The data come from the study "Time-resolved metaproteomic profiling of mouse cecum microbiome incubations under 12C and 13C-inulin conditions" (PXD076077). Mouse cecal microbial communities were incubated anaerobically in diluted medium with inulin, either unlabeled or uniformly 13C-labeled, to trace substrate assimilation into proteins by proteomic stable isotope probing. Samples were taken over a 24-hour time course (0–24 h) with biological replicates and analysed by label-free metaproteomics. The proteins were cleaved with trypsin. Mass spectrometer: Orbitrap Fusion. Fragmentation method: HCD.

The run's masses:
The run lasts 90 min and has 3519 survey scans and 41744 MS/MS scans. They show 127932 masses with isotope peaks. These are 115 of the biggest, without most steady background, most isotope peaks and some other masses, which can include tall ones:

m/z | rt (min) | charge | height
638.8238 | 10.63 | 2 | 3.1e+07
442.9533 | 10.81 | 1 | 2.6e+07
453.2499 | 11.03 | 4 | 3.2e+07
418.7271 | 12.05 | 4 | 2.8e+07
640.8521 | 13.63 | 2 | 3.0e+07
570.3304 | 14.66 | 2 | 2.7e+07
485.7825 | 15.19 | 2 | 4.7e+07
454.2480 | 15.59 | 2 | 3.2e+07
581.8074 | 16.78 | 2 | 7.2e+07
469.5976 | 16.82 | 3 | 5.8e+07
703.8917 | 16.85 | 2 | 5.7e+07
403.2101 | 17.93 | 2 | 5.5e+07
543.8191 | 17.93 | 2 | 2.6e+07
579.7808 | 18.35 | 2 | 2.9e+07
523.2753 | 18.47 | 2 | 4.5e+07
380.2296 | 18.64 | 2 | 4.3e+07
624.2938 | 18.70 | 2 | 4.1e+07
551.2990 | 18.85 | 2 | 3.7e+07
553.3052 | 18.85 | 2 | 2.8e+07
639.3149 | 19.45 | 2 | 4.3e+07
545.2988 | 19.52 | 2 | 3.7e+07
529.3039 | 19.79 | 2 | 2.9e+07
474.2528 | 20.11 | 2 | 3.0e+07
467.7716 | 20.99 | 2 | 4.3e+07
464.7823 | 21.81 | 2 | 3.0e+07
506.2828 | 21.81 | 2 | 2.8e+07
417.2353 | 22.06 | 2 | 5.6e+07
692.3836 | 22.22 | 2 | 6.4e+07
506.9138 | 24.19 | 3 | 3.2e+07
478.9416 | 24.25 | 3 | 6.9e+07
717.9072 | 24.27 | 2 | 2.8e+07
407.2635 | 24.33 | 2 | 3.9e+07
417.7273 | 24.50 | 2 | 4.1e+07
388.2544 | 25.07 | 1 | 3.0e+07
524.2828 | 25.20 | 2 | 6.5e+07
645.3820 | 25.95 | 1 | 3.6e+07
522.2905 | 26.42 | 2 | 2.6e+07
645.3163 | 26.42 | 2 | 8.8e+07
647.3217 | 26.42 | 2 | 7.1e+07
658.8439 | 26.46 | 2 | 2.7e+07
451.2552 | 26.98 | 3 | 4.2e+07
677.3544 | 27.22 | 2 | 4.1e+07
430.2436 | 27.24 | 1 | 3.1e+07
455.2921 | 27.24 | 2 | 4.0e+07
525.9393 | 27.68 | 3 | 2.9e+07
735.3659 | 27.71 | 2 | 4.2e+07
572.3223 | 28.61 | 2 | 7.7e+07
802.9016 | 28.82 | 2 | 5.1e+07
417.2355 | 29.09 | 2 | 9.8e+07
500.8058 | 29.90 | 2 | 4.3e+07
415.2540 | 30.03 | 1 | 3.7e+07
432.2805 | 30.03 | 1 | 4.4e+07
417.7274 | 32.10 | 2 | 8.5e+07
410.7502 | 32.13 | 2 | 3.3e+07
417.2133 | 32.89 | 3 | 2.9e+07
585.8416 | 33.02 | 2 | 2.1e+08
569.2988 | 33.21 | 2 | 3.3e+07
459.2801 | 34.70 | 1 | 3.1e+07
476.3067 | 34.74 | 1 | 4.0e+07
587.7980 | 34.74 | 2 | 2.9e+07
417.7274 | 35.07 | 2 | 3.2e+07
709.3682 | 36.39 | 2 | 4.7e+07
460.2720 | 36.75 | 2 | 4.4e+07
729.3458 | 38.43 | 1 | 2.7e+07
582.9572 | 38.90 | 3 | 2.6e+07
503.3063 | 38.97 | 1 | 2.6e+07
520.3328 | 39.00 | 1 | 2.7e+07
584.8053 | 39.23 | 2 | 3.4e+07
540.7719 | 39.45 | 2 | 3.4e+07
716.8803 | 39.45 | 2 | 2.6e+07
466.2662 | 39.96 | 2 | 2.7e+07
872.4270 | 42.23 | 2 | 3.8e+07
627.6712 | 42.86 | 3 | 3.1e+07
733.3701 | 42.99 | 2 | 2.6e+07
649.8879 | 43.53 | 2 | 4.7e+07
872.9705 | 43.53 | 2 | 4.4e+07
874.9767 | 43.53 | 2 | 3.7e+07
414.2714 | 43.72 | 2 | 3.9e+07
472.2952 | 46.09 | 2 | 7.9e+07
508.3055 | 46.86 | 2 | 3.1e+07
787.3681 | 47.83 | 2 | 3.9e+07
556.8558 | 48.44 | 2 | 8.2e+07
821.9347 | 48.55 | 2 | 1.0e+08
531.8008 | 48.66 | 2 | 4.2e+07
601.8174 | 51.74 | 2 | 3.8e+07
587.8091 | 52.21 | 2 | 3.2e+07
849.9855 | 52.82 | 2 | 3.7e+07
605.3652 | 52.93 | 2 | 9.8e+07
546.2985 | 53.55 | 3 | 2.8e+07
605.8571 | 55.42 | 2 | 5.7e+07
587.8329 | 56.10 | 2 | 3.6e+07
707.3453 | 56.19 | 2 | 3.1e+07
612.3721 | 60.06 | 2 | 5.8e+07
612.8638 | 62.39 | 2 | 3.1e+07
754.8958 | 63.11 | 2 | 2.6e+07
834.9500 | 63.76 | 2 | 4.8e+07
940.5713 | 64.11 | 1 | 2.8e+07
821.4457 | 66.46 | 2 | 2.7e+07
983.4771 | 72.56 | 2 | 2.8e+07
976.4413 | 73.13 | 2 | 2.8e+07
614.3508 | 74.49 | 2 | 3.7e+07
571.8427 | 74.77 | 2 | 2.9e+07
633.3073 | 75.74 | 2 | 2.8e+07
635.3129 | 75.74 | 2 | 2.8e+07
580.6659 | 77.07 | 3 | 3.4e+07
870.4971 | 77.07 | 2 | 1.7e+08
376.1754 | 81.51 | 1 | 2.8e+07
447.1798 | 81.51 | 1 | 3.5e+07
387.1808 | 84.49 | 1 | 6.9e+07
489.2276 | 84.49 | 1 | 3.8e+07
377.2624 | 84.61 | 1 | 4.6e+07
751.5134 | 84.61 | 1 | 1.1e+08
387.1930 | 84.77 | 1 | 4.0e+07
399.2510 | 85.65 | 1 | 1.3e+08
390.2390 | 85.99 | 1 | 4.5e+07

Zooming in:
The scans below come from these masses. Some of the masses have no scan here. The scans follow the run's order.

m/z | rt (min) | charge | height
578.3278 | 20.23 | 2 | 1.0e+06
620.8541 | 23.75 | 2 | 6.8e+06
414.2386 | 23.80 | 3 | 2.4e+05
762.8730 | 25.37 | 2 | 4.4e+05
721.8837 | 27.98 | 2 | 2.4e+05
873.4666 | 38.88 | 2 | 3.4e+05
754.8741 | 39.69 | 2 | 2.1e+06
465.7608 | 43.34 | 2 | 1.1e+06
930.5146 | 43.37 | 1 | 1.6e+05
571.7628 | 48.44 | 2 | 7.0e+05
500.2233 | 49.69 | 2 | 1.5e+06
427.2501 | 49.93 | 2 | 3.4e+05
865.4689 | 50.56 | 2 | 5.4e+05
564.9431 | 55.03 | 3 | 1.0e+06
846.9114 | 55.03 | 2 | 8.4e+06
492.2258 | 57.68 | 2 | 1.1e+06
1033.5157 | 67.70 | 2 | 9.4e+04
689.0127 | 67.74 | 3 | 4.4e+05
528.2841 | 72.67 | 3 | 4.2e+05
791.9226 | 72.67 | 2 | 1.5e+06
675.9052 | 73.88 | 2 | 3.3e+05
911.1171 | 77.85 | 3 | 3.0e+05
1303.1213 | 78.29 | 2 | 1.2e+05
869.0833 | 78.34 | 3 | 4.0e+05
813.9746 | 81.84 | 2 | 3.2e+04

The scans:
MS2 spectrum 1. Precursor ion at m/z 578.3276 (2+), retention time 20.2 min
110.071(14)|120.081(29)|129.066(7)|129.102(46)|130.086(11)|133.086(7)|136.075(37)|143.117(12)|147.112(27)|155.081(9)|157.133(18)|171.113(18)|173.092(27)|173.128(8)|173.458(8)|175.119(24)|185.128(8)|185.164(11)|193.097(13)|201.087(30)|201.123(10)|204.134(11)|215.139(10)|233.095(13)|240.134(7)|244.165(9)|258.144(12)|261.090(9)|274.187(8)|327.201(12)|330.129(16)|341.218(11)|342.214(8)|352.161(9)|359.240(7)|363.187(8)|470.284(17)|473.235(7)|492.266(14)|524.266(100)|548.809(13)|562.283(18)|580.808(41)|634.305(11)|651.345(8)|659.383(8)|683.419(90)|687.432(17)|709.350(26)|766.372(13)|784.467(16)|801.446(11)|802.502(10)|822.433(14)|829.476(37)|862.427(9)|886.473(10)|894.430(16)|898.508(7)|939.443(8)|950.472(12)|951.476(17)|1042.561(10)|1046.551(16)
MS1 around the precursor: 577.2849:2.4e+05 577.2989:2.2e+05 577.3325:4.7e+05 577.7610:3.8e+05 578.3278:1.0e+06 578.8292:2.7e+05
Ion assignments: 175.119 y1 | 274.187 y2 | 683.419 y6 | 342.214 y6^2+ | 784.467 y7 | 898.508 y8 | 1042.561 y10 | 171.113 b2 | 258.144 b3 | 473.235 b5 | 240.134 b3-H2O | 651.345 b7-H2O | 766.372 b8-NH3 | 143.117 a2
Peptide call: LGSNTPVNVVR
Estimated probability: 99%
Alternatives: n/a

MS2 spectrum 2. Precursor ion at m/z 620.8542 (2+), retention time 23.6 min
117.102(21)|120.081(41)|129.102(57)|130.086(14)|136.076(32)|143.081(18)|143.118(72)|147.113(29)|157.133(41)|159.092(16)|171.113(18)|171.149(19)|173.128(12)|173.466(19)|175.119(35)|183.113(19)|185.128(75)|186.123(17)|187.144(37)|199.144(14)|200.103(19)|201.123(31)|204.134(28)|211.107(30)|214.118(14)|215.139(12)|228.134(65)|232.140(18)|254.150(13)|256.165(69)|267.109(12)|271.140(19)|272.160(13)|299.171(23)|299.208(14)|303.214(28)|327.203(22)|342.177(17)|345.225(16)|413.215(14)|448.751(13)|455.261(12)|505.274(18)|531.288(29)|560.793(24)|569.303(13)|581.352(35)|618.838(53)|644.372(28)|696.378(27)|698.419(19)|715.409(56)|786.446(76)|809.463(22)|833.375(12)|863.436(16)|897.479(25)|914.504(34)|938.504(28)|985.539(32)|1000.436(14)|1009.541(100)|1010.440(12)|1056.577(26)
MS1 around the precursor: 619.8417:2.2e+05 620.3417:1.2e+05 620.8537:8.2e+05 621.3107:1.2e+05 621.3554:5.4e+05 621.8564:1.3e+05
Ion assignments: 531.288 y5 | 644.372 y6 | 715.409 y7 | 786.446 y8 | 914.504 y9 | 985.539 y10 | 1056.577 y11 | 185.128 b2 | 256.165 b3 | 327.203 b4 | 455.261 b5 | 897.479 y9-NH3 | 157.133 a2 | 299.208 a4 | 214.118 internal-AAA | 271.140 internal-AAQ | 342.177 internal-AAAQ
Peptide call: LAAAQAAIAQKNA
Estimated probability: 99%
Alternatives: n/a

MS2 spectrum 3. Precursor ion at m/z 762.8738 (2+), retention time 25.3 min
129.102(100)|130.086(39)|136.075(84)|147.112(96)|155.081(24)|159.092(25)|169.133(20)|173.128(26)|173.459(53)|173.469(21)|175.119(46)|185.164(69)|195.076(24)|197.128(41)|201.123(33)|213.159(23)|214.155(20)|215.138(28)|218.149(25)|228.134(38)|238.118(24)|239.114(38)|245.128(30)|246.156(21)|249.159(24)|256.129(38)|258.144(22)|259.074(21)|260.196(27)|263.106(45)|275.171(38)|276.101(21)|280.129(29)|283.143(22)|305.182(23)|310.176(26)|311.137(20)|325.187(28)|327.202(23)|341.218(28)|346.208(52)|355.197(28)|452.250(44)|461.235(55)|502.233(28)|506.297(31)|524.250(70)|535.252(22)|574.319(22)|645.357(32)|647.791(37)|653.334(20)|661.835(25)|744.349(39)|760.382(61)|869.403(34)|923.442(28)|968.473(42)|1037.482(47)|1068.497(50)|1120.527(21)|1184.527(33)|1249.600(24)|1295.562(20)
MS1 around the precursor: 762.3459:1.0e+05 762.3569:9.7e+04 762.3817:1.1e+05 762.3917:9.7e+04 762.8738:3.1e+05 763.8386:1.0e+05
Ion assignments: 147.112 y1 | 218.149 y2 | 275.171 y3 | 346.208 y4 | 461.235 y5 | 574.319 y6 | 645.357 y7 | 760.382 y8 | 923.442 y9 | 1037.482 y10 | 1184.527 y11 | 213.159 b2 | 341.218 b3 | 129.102 y1-H2O | 130.086 y1-NH3 | 201.123 y2-NH3 | 258.144 y3-NH3 | 1120.527 y11-CH4SO | 1295.562 y12-NH3 | 647.791 y12-H2O^2+ | 185.164 a2 | 136.075 Y immonium
Peptide call: IVQM[Oxidation]NYDAIDAGAK
Estimated probability: 99%
Alternatives: n/a

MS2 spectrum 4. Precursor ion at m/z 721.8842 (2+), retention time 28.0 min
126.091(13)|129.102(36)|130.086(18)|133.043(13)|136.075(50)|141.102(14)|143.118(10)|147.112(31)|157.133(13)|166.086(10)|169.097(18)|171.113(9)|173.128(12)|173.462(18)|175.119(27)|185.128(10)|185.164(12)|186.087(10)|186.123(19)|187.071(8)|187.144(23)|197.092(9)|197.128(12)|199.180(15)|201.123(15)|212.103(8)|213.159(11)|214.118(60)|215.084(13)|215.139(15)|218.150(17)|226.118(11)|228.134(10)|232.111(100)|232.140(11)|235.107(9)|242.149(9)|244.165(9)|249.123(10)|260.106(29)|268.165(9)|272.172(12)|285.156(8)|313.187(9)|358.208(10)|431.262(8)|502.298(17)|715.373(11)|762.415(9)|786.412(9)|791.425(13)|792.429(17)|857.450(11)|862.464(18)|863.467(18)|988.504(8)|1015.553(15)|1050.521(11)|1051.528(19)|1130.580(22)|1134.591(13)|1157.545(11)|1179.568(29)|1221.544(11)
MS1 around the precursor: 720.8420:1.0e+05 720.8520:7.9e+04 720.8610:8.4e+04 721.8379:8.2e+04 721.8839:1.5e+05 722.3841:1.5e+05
Ion assignments: 147.112 y1 | 218.150 y2 | 431.262 y4 | 502.298 y5 | 1015.553 y10 | 1130.580 y11 | 214.118 b2 | 313.187 b3 | 129.102 y1-H2O | 130.086 y1-NH3 | 201.123 y2-NH3 | 197.092 b2-NH3 | 186.123 a2 | 285.156 internal-ANV
Peptide call: VNVDGTQNIANVAK
Estimated probability: 99%
Alternatives: n/a

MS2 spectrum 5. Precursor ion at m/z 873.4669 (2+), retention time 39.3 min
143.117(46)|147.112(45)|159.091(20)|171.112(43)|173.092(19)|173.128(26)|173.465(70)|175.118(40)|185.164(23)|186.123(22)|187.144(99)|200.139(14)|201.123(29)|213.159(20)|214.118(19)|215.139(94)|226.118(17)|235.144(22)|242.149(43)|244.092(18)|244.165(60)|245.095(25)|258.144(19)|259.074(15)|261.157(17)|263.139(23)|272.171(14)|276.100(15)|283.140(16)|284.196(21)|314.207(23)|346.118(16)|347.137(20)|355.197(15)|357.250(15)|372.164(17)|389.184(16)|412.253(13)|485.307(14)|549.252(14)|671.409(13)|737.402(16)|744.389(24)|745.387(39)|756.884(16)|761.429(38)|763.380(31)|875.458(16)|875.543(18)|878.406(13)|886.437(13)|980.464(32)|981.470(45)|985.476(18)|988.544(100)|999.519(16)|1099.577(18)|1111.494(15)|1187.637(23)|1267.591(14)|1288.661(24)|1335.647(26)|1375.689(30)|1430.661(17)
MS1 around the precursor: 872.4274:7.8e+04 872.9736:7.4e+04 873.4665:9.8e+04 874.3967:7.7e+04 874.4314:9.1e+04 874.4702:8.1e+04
Ion assignments: 147.112 y1 | 244.165 y2 | 485.307 y4 | 671.409 y6 | 988.544 y9 | 1187.637 y11 | 171.112 b2 | 284.196 b3 | 412.253 b4 | 355.197 y3-NH3 | 1099.577 y10-NH3 | 143.117 a2 | 283.140 internal-QPG | 347.137 internal-QM[Oxidation]A | 389.184 internal-IQM[Oxidation]
Peptide call: AVIQM[Oxidation]AQPGYSVLQPK
Estimated probability: 99%
Alternatives: n/a
Probable co-eluting peptide: FSHSGNQLDGPITAFR/2 at m/z 873.93, with 175.118 y1 | 372.164 b3 | 761.429 y7 | 1288.661 y12 | 1375.689 y13

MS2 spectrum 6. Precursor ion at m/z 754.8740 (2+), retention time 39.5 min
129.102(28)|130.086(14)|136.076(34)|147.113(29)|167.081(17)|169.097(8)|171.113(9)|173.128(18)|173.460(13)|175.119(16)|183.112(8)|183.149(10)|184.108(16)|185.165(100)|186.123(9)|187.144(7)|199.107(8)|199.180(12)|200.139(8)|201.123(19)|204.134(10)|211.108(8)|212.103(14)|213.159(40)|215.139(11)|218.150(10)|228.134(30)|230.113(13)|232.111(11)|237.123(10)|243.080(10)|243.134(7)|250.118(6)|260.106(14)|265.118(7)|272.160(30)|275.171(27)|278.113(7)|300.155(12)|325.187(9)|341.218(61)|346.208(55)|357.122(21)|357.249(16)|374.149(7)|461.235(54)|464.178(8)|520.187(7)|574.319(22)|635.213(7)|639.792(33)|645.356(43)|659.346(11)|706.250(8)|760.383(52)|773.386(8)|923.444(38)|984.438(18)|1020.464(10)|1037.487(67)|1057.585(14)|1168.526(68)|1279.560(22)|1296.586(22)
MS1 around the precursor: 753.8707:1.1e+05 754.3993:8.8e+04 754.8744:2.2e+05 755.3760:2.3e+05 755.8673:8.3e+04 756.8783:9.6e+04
Against scan 3, this peptide measures about 16.00 Da lighter. The peaks in common include that scan's y3, y4, y5, y6, y7, y8, y9 and y10. Moved by the same mass: that scan's y11 to 1168.526.
Ion assignments: 147.113 y1 | 218.150 y2 | 275.171 y3 | 346.208 y4 | 461.235 y5 | 574.319 y6 | 645.356 y7 | 760.383 y8 | 923.444 y9 | 1037.487 y10 | 1168.526 y11 | 1296.586 y12 | 213.159 b2 | 341.218 b3 | 129.102 y1-H2O | 130.086 y1-NH3 | 200.139 y2-H2O | 201.123 y2-NH3 | 1020.464 y10-NH3 | 1279.560 y12-NH3 | 639.792 y12-H2O^2+ | 185.165 a2 | 228.134 internal-VQ | 232.111 internal-QM-CO | 250.118 internal-NY-CO | 260.106 internal-QM | 278.113 internal-NY | 300.155 internal-DAI | 374.149 internal-QMN | 464.178 internal-NYDA | 136.076 Y immonium
Peptide call: IVQMNYDAIDAGAK
Estimated probability: 99%
Alternatives: n/a

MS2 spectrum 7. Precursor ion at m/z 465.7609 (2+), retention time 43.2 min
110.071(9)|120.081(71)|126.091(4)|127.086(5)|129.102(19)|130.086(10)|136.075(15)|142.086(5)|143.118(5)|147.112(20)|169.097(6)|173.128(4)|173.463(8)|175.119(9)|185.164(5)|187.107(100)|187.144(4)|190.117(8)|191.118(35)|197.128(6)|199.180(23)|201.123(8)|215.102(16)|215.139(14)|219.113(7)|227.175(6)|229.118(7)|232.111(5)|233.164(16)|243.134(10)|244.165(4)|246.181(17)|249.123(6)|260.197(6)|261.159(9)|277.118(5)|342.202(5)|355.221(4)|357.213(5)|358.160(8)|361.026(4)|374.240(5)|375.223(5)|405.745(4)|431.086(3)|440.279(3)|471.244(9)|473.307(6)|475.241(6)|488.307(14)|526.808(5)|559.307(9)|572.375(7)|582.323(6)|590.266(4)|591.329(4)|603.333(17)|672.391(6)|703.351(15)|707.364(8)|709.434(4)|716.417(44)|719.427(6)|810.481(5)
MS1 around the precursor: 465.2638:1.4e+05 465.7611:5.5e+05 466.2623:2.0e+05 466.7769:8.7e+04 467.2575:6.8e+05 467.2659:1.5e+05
Ion assignments: 147.112 y1 | 246.181 y2 | 375.223 y3 | 488.307 y4 | 603.333 y5 | 716.417 y6 | 215.102 b2 | 129.102 y1-H2O | 130.086 y1-NH3 | 357.213 y3-H2O | 187.107 a2 | 342.202 internal-LDL | 358.160 internal-DLE | 471.244 internal-LDLE
Peptide call: DVLDLEVK
Estimated probability: 95%
Alternatives: n/a

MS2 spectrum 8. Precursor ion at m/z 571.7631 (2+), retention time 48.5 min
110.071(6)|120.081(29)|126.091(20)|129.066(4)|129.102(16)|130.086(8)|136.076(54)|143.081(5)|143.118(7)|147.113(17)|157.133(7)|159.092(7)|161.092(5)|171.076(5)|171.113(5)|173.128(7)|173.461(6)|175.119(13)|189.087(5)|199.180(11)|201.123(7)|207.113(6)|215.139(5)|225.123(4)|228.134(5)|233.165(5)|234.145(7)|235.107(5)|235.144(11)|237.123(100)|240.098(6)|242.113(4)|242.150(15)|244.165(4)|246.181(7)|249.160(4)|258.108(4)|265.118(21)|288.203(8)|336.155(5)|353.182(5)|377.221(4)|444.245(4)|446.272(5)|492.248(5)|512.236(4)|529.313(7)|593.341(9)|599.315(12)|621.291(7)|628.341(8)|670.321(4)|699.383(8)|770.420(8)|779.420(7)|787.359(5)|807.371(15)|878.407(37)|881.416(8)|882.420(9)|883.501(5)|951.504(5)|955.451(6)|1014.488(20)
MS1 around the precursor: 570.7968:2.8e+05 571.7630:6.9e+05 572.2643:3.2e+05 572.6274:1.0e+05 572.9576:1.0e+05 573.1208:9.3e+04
Ion assignments: 147.113 y1 | 246.181 y2 | 377.221 y3 | 492.248 y4 | 621.291 y5 | 807.371 y6 | 878.407 y7 | 265.118 b2 | 336.155 b3 | 129.102 y1-H2O | 130.086 y1-NH3 | 512.236 y8-H2O^2+ | 237.123 a2 | 207.113 internal-YA-CO | 235.107 internal-YA | 136.076 Y immonium | 159.092 W immonium
Peptide call: TYAWEDMVK
Estimated probability: 99%
Alternatives: n/a

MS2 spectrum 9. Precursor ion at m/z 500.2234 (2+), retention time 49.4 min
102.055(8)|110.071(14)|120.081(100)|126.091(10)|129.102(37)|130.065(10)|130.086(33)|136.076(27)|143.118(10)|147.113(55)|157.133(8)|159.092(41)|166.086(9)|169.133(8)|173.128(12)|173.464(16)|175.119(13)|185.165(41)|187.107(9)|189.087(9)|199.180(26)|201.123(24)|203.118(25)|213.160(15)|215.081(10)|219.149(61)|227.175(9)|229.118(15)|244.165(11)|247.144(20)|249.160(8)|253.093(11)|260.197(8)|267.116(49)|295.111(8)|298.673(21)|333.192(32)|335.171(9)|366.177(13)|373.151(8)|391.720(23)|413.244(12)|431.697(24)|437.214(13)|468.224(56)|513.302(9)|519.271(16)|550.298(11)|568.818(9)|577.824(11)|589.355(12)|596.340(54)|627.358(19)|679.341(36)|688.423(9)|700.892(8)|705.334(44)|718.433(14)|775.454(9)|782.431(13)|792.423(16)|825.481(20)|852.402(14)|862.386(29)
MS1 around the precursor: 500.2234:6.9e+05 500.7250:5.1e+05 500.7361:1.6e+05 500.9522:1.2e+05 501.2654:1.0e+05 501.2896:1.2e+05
Ion assignments: 147.113 y1 | 333.192 y2 | 519.271 y3 | 705.334 y5 | 852.402 y6 | 295.111 b2 | 129.102 y1-H2O | 130.086 y1-NH3 | 267.116 a2 | 468.224 prec-CH4SO^2+ | 373.151 internal-GEW | 102.055 E immonium | 120.081 F immonium | 159.092 W immonium
Peptide call: M[Oxidation]FGEWWK
Estimated probability: 99%
Alternatives: n/a

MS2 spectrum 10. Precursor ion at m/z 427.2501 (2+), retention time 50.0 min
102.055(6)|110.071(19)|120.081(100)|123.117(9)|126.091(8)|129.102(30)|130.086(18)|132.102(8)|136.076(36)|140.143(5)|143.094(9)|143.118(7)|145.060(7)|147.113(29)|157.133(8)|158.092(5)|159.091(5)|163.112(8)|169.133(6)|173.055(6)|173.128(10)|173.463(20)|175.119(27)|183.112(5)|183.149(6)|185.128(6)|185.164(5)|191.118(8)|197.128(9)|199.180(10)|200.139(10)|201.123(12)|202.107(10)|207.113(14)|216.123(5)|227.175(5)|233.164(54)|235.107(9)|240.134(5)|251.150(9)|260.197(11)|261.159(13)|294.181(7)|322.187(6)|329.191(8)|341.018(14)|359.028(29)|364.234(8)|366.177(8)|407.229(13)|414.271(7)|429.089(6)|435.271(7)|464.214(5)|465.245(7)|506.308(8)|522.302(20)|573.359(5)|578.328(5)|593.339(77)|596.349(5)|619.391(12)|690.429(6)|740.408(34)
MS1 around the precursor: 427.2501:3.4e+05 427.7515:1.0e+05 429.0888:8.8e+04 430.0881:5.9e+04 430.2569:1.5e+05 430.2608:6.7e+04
Ion assignments: 175.119 y1 | 522.302 y4 | 593.339 y5 | 740.408 y6 | 261.159 b2 | 158.092 y1-NH3 | 233.164 a2 | 120.081 F immonium
Peptide call: IFAFSIR
Estimated probability: 85%
Alternatives: FIATVFR - 10%

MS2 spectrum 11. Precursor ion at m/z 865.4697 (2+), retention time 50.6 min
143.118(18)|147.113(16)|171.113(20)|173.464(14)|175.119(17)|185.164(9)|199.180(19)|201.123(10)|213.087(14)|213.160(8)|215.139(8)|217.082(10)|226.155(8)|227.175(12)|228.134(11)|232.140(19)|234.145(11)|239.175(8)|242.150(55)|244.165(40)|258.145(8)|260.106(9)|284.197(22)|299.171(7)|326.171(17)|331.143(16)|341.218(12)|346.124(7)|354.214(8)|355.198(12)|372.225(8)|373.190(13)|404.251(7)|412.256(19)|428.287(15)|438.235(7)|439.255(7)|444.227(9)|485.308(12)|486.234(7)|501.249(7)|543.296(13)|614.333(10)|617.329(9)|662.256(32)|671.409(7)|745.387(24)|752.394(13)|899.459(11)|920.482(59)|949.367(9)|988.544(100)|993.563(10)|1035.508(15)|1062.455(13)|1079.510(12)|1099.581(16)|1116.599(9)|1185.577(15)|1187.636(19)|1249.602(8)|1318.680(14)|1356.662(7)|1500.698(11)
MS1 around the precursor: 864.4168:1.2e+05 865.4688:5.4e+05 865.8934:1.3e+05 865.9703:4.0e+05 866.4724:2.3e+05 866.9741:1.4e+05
Against scan 5, this peptide measures about 15.99 Da lighter. Recurring here: that scan's b3, b4, y1, y2, y4, y6, y9 and y11.
Ion assignments: 147.113 y1 | 244.165 y2 | 372.225 y3 | 485.308 y4 | 671.409 y6 | 988.544 y9 | 1116.599 y10 | 1187.636 y11 | 1318.680 y12 | 171.113 b2 | 284.197 b3 | 412.256 b4 | 543.296 b5 | 614.333 b6 | 226.155 y2-H2O | 354.214 y3-H2O | 355.198 y3-NH3 | 1099.581 y10-NH3 | 143.118 a2 | 331.143 internal-QMA | 341.218 internal-VIQ | 373.190 internal-IQM | 444.227 internal-IQMA | 617.329 internal-PGYSVL
Peptide call: AVIQMAQPGYSVLQPK
Estimated probability: 99%
Alternatives: n/a

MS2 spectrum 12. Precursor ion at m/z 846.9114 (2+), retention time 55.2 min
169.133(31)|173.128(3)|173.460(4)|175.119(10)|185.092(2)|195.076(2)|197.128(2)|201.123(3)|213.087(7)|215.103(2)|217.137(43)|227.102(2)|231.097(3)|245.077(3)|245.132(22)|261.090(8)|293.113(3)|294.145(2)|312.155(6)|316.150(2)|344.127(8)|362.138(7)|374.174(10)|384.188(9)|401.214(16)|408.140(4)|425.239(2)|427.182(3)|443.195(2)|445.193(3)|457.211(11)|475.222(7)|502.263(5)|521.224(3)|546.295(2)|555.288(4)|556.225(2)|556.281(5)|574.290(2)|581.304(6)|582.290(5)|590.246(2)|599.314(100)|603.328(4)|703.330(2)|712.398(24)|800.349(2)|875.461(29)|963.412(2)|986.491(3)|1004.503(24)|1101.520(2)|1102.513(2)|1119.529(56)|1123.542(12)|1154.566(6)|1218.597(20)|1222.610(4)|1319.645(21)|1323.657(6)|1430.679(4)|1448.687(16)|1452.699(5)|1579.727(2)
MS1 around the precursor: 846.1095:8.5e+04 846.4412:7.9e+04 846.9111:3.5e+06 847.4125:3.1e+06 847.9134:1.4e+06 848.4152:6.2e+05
Ion assignments: 175.119 y1 | 401.214 y3 | 502.263 y4 | 599.314 y5 | 712.398 y6 | 875.461 y7 | 1004.503 y8 | 1119.529 y9 | 1218.597 y10 | 1319.645 y11 | 1448.687 y12 | 1579.727 y13 | 245.132 b2 | 374.174 b3 | 475.222 b4 | 574.290 b5 | 384.188 y3-NH3 | 581.304 y5-H2O | 582.290 y5-NH3 | 986.491 y8-H2O | 1101.520 y9-H2O | 1102.513 y9-NH3 | 1430.679 y12-H2O | 457.211 b4-H2O | 556.281 b5-H2O | 800.349 b7-H2O | 963.412 b8-H2O | 217.137 a2 | 546.295 a5 | 173.128 internal-TV-CO | 201.123 internal-TV | 213.087 internal-ET-H2O | 215.103 internal-VD | 227.102 internal-PE | 231.097 internal-ET | 245.077 internal-DE | 261.090 internal-ME | 293.113 internal-EY | 316.150 internal-TVD | 344.127 internal-MET-H2O | 362.138 internal-MET | 408.140 internal-DEY | 445.193 internal-ETVD | 521.224 internal-DEYI
Peptide call: LMETVDEYIPTPER
Estimated probability: 99%
Alternatives: n/a

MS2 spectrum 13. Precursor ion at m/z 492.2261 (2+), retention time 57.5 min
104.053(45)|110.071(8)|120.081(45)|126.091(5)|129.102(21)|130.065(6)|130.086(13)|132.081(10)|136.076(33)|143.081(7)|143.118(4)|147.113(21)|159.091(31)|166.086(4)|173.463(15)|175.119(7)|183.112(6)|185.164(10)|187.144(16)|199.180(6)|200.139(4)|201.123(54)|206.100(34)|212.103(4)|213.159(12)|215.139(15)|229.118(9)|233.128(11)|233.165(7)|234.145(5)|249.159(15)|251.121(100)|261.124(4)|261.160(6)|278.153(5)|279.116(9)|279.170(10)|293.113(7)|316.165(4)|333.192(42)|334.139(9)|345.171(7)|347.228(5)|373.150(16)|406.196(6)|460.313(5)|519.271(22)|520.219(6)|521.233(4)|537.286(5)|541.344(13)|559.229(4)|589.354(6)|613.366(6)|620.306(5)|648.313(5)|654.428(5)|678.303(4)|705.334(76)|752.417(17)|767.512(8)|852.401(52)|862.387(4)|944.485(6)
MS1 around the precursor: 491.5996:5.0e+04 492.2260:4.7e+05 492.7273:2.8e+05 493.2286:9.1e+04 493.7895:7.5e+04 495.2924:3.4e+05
Relative to scan 9, the neutral mass is about 15.99 Da lighter. Recurring here: scan 9's y1, y2, y3, y5 and y6. Shifted by that mass: scan 9's b2 to 279.116.
Ion assignments: 147.113 y1 | 333.192 y2 | 519.271 y3 | 648.313 y4 | 705.334 y5 | 852.401 y6 | 279.116 b2 | 129.102 y1-H2O | 130.086 y1-NH3 | 316.165 y2-NH3 | 251.121 a2 | 334.139 internal-FGE | 373.150 internal-GEW | 520.219 internal-FGEW | 559.229 internal-GEWW | 104.053 M immonium | 120.081 F immonium | 159.091 W immonium
Peptide call: MFGEWWK
Estimated probability: 99%
Alternatives: n/a

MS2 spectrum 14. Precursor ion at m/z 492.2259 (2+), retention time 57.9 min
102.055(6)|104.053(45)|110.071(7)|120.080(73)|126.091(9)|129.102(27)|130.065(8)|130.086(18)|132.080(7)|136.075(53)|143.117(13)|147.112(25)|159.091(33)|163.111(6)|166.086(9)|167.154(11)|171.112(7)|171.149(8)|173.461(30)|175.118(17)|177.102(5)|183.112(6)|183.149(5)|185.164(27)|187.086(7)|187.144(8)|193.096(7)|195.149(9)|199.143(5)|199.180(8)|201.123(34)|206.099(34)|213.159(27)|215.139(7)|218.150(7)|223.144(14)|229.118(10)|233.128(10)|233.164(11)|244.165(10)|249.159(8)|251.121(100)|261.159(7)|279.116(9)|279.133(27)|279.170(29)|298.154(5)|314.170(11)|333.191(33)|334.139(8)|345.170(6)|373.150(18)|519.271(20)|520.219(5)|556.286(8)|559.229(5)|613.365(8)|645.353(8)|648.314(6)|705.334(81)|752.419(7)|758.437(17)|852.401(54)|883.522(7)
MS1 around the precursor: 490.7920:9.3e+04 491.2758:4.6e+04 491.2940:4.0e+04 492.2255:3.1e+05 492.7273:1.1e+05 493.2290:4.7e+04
Same precursor as scan 13 and at about the same time. The peaks in common include scan 13's b2, y1, y2, y3, y4, y5 and y6.
Ion assignments: 147.112 y1 | 333.191 y2 | 519.271 y3 | 648.314 y4 | 705.334 y5 | 852.401 y6 | 279.116 b2 | 129.102 y1-H2O | 130.086 y1-NH3 | 251.121 a2 | 334.139 internal-FGE | 373.150 internal-GEW | 520.219 internal-FGEW | 559.229 internal-GEWW | 102.055 E immonium | 104.053 M immonium | 120.080 F immonium | 159.091 W immonium
Peptide call: MFGEWWK
Estimated probability: 99%
Alternatives: n/a

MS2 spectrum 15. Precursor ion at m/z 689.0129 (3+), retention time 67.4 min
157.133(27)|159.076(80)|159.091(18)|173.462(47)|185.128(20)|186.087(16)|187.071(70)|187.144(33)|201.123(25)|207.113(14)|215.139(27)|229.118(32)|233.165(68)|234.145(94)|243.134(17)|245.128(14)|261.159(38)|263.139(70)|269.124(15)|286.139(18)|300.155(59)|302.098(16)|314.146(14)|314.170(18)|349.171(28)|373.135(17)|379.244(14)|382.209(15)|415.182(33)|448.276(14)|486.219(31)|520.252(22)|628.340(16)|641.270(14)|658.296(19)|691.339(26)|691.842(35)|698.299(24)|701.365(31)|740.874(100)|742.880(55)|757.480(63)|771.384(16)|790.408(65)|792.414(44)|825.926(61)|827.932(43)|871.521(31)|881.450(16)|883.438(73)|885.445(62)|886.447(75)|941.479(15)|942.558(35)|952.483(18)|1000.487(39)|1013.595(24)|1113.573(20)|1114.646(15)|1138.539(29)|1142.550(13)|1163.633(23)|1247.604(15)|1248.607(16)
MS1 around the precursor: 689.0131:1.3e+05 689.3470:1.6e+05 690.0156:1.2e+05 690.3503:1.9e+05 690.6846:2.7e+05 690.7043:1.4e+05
Ion assignments: 234.145 y2 | 349.171 y3 | 698.299 y6 | 1138.539 y10 | 691.339 y12^2+ | 740.874 y13^2+ | 790.408 y14^2+ | 825.926 y15^2+ | 883.438 y16^2+ | 187.071 b2 | 300.155 b3 | 415.182 b4 | 486.219 b5 | 771.384 b8 | 792.414 b15-H2O^2+ | 159.076 a2 | 286.139 internal-DAV | 691.842 y12^2+ iso1
Peptide call: DALDAVVSRPPFVSFDDSK
Estimated probability: 99%
Alternatives: n/a

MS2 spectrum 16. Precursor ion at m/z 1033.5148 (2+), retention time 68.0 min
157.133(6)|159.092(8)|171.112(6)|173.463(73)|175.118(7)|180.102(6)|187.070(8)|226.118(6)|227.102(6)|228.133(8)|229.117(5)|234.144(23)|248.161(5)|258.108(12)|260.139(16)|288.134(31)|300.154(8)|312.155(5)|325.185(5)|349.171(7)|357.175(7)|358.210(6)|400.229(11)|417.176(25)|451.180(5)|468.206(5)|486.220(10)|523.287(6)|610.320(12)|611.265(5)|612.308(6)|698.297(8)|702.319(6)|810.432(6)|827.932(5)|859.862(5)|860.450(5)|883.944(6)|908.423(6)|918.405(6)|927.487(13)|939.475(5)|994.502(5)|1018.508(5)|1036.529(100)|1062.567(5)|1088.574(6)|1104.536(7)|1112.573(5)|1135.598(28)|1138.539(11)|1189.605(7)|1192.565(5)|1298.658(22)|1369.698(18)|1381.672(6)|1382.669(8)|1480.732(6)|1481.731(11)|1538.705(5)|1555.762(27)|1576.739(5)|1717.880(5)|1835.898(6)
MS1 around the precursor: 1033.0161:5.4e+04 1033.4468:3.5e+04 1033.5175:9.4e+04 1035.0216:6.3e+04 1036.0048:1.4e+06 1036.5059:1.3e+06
Ion assignments: 234.144 y2 | 349.171 y3 | 611.265 y5 | 698.297 y6 | 1138.539 y10 | 1381.672 y12 | 1480.732 y13 | 187.070 b2 | 300.154 b3 | 486.220 b5 | 927.487 b9 | 468.206 b5-H2O | 1382.669 y12 iso1 | 1481.731 y13 iso1
Peptide call: DALDAVVSRPPFVSFDDSK selected as M+1
Estimated probability: 99%
Alternatives: n/a

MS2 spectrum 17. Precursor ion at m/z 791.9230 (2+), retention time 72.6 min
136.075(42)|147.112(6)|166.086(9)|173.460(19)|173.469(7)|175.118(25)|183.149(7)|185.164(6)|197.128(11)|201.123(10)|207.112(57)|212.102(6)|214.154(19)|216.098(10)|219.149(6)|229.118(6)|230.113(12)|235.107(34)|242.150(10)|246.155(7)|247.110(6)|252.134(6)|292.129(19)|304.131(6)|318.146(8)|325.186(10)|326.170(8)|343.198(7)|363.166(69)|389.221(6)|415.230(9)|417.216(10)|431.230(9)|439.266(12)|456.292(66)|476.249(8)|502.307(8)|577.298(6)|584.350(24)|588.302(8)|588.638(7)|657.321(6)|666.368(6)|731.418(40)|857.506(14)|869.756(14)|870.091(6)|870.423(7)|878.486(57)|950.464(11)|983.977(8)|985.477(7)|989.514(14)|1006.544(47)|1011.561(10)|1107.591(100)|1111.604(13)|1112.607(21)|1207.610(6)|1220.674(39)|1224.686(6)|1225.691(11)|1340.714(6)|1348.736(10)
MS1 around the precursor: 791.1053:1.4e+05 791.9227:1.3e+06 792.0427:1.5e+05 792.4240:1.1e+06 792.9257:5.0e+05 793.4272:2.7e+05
Ion assignments: 175.118 y1 | 246.155 y2 | 456.292 y4 | 584.350 y5 | 731.418 y6 | 878.486 y7 | 1006.544 y8 | 1107.591 y9 | 1220.674 y10 | 1348.736 y11 | 235.107 b2 | 363.166 b3 | 476.249 b4 | 577.298 b5 | 439.266 y4-NH3 | 431.230 y7-NH3^2+ | 989.514 y8-NH3 | 207.112 a2 | 212.102 internal-TQ-H2O | 214.154 internal-QI-CO | 230.113 internal-TQ | 242.150 internal-QI | 292.129 internal-YQ | 325.186 internal-QIT-H2O | 343.198 internal-QIT | 136.075 Y immonium
Peptide call: AYQITQFFQPLAR
Estimated probability: 99%
Alternatives: n/a

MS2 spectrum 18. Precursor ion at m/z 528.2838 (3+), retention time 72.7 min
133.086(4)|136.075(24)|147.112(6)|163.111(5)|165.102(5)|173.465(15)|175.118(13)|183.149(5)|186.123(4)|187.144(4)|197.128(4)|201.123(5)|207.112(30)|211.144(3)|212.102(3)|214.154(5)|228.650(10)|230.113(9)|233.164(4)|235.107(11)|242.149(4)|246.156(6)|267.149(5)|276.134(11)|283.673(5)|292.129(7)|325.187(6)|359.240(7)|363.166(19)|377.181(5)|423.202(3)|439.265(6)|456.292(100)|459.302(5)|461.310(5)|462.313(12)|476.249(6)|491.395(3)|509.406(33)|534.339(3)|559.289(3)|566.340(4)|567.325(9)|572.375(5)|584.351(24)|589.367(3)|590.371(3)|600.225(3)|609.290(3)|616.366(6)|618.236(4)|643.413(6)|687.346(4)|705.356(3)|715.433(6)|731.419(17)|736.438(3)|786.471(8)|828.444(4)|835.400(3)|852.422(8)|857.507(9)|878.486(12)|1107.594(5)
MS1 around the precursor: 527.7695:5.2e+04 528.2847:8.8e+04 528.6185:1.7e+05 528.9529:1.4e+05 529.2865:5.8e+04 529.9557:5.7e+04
Same neutral mass as scan 17, in a different charge state and at about the same time. Shared peaks include scan 17's b4, y1, y2, y4, y5, y6, y7 and y9.
Ion assignments: 175.118 y1 | 246.156 y2 | 359.240 y3 | 456.292 y4 | 228.650 y4^2+ | 584.351 y5 | 731.419 y6 | 878.486 y7 | 1107.594 y9 | 235.107 b2 | 363.166 b3 | 476.249 b4 | 705.356 b6 | 852.422 b7 | 439.265 y4-NH3 | 567.325 y5-NH3 | 559.289 b5-H2O | 687.346 b6-H2O | 835.400 b7-NH3 | 207.112 a2 | 183.149 internal-PL-CO | 211.144 internal-PL | 212.102 internal-TQ-H2O | 214.154 internal-QI-CO | 230.113 internal-TQ | 242.149 internal-QI | 276.134 internal-QF | 292.129 internal-YQ | 377.181 internal-TQF | 423.202 internal-QFF | 136.075 Y immonium
Peptide call: AYQITQFFQPLAR
Estimated probability: 99%
Alternatives: n/a

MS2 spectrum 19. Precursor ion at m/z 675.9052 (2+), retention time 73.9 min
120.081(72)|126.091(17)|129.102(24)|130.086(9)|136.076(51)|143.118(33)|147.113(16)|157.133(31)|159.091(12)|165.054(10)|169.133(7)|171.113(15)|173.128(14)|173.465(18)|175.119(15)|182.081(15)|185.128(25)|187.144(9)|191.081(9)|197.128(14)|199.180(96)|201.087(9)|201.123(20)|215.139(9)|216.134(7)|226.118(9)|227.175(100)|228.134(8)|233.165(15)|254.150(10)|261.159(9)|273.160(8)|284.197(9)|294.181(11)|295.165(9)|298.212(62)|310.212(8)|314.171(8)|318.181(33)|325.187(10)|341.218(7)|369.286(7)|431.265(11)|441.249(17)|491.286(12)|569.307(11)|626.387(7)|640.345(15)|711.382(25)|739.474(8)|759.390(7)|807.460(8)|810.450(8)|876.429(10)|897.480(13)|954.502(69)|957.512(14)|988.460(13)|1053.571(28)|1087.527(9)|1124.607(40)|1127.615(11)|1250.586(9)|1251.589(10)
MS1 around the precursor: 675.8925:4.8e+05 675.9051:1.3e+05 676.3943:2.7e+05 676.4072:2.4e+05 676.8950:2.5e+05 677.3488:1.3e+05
Ion assignments: 182.081 y1 | 295.165 y2 | 491.286 y4 | 807.460 y7 | 171.113 b2 | 318.181 b3 | 431.265 b4 | 143.118 a2 | 310.212 internal-PVI | 120.081 F immonium | 136.076 Y immonium
Peptide call: GLFLLTSKPVIY
Estimated probability: 85%
Alternatives: something else - 15%

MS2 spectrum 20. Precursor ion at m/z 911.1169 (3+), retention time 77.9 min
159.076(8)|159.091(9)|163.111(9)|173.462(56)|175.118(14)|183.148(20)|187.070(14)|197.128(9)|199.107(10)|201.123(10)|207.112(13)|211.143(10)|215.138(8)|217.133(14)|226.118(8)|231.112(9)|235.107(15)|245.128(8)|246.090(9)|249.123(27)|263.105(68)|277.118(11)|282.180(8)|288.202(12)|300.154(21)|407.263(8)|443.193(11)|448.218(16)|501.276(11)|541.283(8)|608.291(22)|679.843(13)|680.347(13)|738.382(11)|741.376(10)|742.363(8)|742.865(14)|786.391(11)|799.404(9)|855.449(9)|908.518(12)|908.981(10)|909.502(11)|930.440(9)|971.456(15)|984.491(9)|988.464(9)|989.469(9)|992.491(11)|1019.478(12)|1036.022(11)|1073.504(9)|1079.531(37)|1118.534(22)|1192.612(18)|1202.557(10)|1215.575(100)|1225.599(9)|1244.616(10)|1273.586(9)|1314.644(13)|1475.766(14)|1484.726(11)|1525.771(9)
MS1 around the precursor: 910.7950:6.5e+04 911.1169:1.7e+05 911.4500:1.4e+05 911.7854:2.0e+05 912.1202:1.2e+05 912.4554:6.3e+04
Ion assignments: 175.118 y1 | 799.404 y7 | 971.456 y9 | 1118.534 y10 | 1215.575 y11 | 608.291 y11^2+ | 1314.644 y12 | 786.391 y15^2+ | 187.070 b2 | 300.154 b3 | 159.076 a2 | 282.180 internal-AIP
Peptide call: DAIPTSNSIFNSAVVPFGDSYAGVFR
Estimated probability: 90%
Alternatives: n/a

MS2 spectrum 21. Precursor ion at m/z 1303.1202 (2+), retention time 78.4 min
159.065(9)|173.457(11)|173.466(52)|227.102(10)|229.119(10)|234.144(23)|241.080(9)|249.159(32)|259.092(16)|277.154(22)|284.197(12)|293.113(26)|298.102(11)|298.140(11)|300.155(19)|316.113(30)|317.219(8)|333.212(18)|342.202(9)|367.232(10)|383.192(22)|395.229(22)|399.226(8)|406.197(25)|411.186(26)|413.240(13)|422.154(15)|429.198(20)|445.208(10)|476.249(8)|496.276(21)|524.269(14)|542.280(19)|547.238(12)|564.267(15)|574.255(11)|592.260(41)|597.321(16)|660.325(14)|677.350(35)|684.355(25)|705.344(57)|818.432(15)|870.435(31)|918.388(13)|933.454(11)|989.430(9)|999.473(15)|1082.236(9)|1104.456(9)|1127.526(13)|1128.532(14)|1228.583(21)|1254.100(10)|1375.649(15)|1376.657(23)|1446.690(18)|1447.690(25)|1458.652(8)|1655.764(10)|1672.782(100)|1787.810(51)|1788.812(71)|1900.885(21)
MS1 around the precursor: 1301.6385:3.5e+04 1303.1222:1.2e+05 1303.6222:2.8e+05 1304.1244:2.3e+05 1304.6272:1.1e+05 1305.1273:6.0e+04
Ion assignments: 234.144 y2 | 333.212 y3 | 496.276 y4 | 597.321 y5 | 684.355 y6 | 870.435 y7 | 999.473 y8 | 1127.526 y9 | 1228.583 y10 | 1375.649 y11 | 1446.690 y12 | 1672.782 y14 | 1787.810 y15 | 1900.885 y16 | 277.154 b2 | 406.197 b3 | 592.260 b5 | 705.344 b6 | 818.432 b7 | 933.454 b8 | 1655.764 y14-NH3 | 574.255 b5-H2O | 249.159 a2 | 564.267 a5 | 677.350 a6 | 227.102 internal-PE | 229.119 internal-ID | 241.080 internal-EE-H2O | 259.092 internal-EE | 284.197 internal-GLI | 293.113 internal-YE | 298.102 internal-EEG-H2O | 298.140 internal-PEA | 300.155 internal-EGL | 316.113 internal-EEG | 342.202 internal-LID | 399.226 internal-GLID | 413.240 internal-EGLI | 422.154 internal-YEE | 429.198 internal-EEGL | 445.208 internal-PEAF | 1128.532 y9 iso1 | 1376.657 y11 iso1 | 1447.690 y12 iso1 | 1788.812 y15 iso1
Peptide call: LYEEGLIDPEAFTQEWSTYVSK
Estimated probability: 99%
Alternatives: n/a

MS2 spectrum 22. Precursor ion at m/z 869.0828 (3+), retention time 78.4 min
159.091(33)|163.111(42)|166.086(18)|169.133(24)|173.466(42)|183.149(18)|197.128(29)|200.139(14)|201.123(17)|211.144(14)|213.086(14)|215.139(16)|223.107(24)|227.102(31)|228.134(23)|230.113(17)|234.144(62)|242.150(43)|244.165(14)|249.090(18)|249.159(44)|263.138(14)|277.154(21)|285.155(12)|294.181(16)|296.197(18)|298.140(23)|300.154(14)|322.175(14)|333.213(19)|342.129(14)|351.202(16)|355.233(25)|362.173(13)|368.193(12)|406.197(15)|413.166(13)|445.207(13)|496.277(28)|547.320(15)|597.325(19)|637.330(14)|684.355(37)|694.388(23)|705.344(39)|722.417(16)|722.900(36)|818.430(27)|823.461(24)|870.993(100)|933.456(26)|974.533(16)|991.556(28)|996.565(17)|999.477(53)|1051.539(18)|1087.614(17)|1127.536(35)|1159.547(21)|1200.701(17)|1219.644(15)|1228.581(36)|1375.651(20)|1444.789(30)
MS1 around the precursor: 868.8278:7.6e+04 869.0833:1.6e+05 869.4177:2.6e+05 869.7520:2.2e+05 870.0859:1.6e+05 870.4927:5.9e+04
Same neutral mass as scan 21, in a different charge state and at about the same time. Recurring here: scan 21's y3, y4, y5, y6, y8, y9, y10 and y11.
Ion assignments: 234.144 y2 | 333.213 y3 | 496.277 y4 | 597.325 y5 | 684.355 y6 | 999.477 y8 | 1127.536 y9 | 1228.581 y10 | 1375.651 y11 | 277.154 b2 | 406.197 b3 | 705.344 b6 | 818.430 b7 | 933.456 b8 | 1159.547 b10 | 249.159 a2 | 298.140 internal-PEA | 300.154 internal-EGL | 342.129 internal-DPE | 413.166 internal-DPEA | 445.207 internal-PEAF | 159.091 W immonium
Peptide call: LYEEGLIDPEAFTQEWSTYVSK
Estimated probability: 99%
Alternatives: n/a

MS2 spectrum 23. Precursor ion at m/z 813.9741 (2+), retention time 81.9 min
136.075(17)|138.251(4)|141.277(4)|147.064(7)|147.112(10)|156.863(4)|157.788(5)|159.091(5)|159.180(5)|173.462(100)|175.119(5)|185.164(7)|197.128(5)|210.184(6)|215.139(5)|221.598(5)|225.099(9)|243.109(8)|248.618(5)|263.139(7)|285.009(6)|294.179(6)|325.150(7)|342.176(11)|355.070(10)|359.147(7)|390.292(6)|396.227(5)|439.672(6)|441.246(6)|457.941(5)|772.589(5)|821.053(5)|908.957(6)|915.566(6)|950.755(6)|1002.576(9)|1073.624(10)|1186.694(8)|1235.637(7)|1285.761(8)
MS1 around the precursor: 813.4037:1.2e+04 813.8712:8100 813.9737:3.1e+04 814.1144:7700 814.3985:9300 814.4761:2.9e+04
Ion assignments: 147.112 y1 | 1002.576 y9 | 1073.624 y10 | 1186.694 y11 | 1285.761 y12 | 243.109 b2 | 342.176 b3 | 441.246 b4 | 225.099 b2-H2O | 325.150 b3-NH3
Peptide call: QNVVLATIE[Methyl]GLSQLK
Estimated probability: 35%
Alternatives: something else - 65%

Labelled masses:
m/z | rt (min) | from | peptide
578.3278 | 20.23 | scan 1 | LGSNTPVNVVR
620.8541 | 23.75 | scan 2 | LAAAQAAIAQKNA
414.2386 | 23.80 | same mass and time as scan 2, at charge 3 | LAAAQAAIAQKNA
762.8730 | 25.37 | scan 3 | IVQM[Oxidation]NYDAIDAGAK
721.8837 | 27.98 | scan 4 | VNVDGTQNIANVAK
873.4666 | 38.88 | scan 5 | AVIQM[Oxidation]AQPGYSVLQPK
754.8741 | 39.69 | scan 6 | IVQMNYDAIDAGAK
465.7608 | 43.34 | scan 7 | DVLDLEVK
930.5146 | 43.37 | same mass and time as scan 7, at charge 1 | DVLDLEVK
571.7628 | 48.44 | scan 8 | TYAWEDMVK
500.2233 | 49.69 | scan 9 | M[Oxidation]FGEWWK
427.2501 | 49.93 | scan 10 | IFAFSIR
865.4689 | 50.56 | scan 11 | AVIQMAQPGYSVLQPK
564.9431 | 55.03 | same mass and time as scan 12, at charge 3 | LMETVDEYIPTPER
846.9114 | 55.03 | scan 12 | LMETVDEYIPTPER
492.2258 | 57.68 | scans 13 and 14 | MFGEWWK
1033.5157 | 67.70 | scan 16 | DALDAVVSRPPFVSFDDSK selected as M+1
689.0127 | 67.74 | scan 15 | DALDAVVSRPPFVSFDDSK
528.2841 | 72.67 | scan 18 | AYQITQFFQPLAR
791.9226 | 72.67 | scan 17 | AYQITQFFQPLAR
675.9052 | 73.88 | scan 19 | GLFLLTSKPVIY
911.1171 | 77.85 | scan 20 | DAIPTSNSIFNSAVVPFGDSYAGVFR
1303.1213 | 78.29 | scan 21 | LYEEGLIDPEAFTQEWSTYVSK
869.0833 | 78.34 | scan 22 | LYEEGLIDPEAFTQEWSTYVSK
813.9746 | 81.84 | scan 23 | QNVVLATIE[Methyl]GLSQLK (only a guess)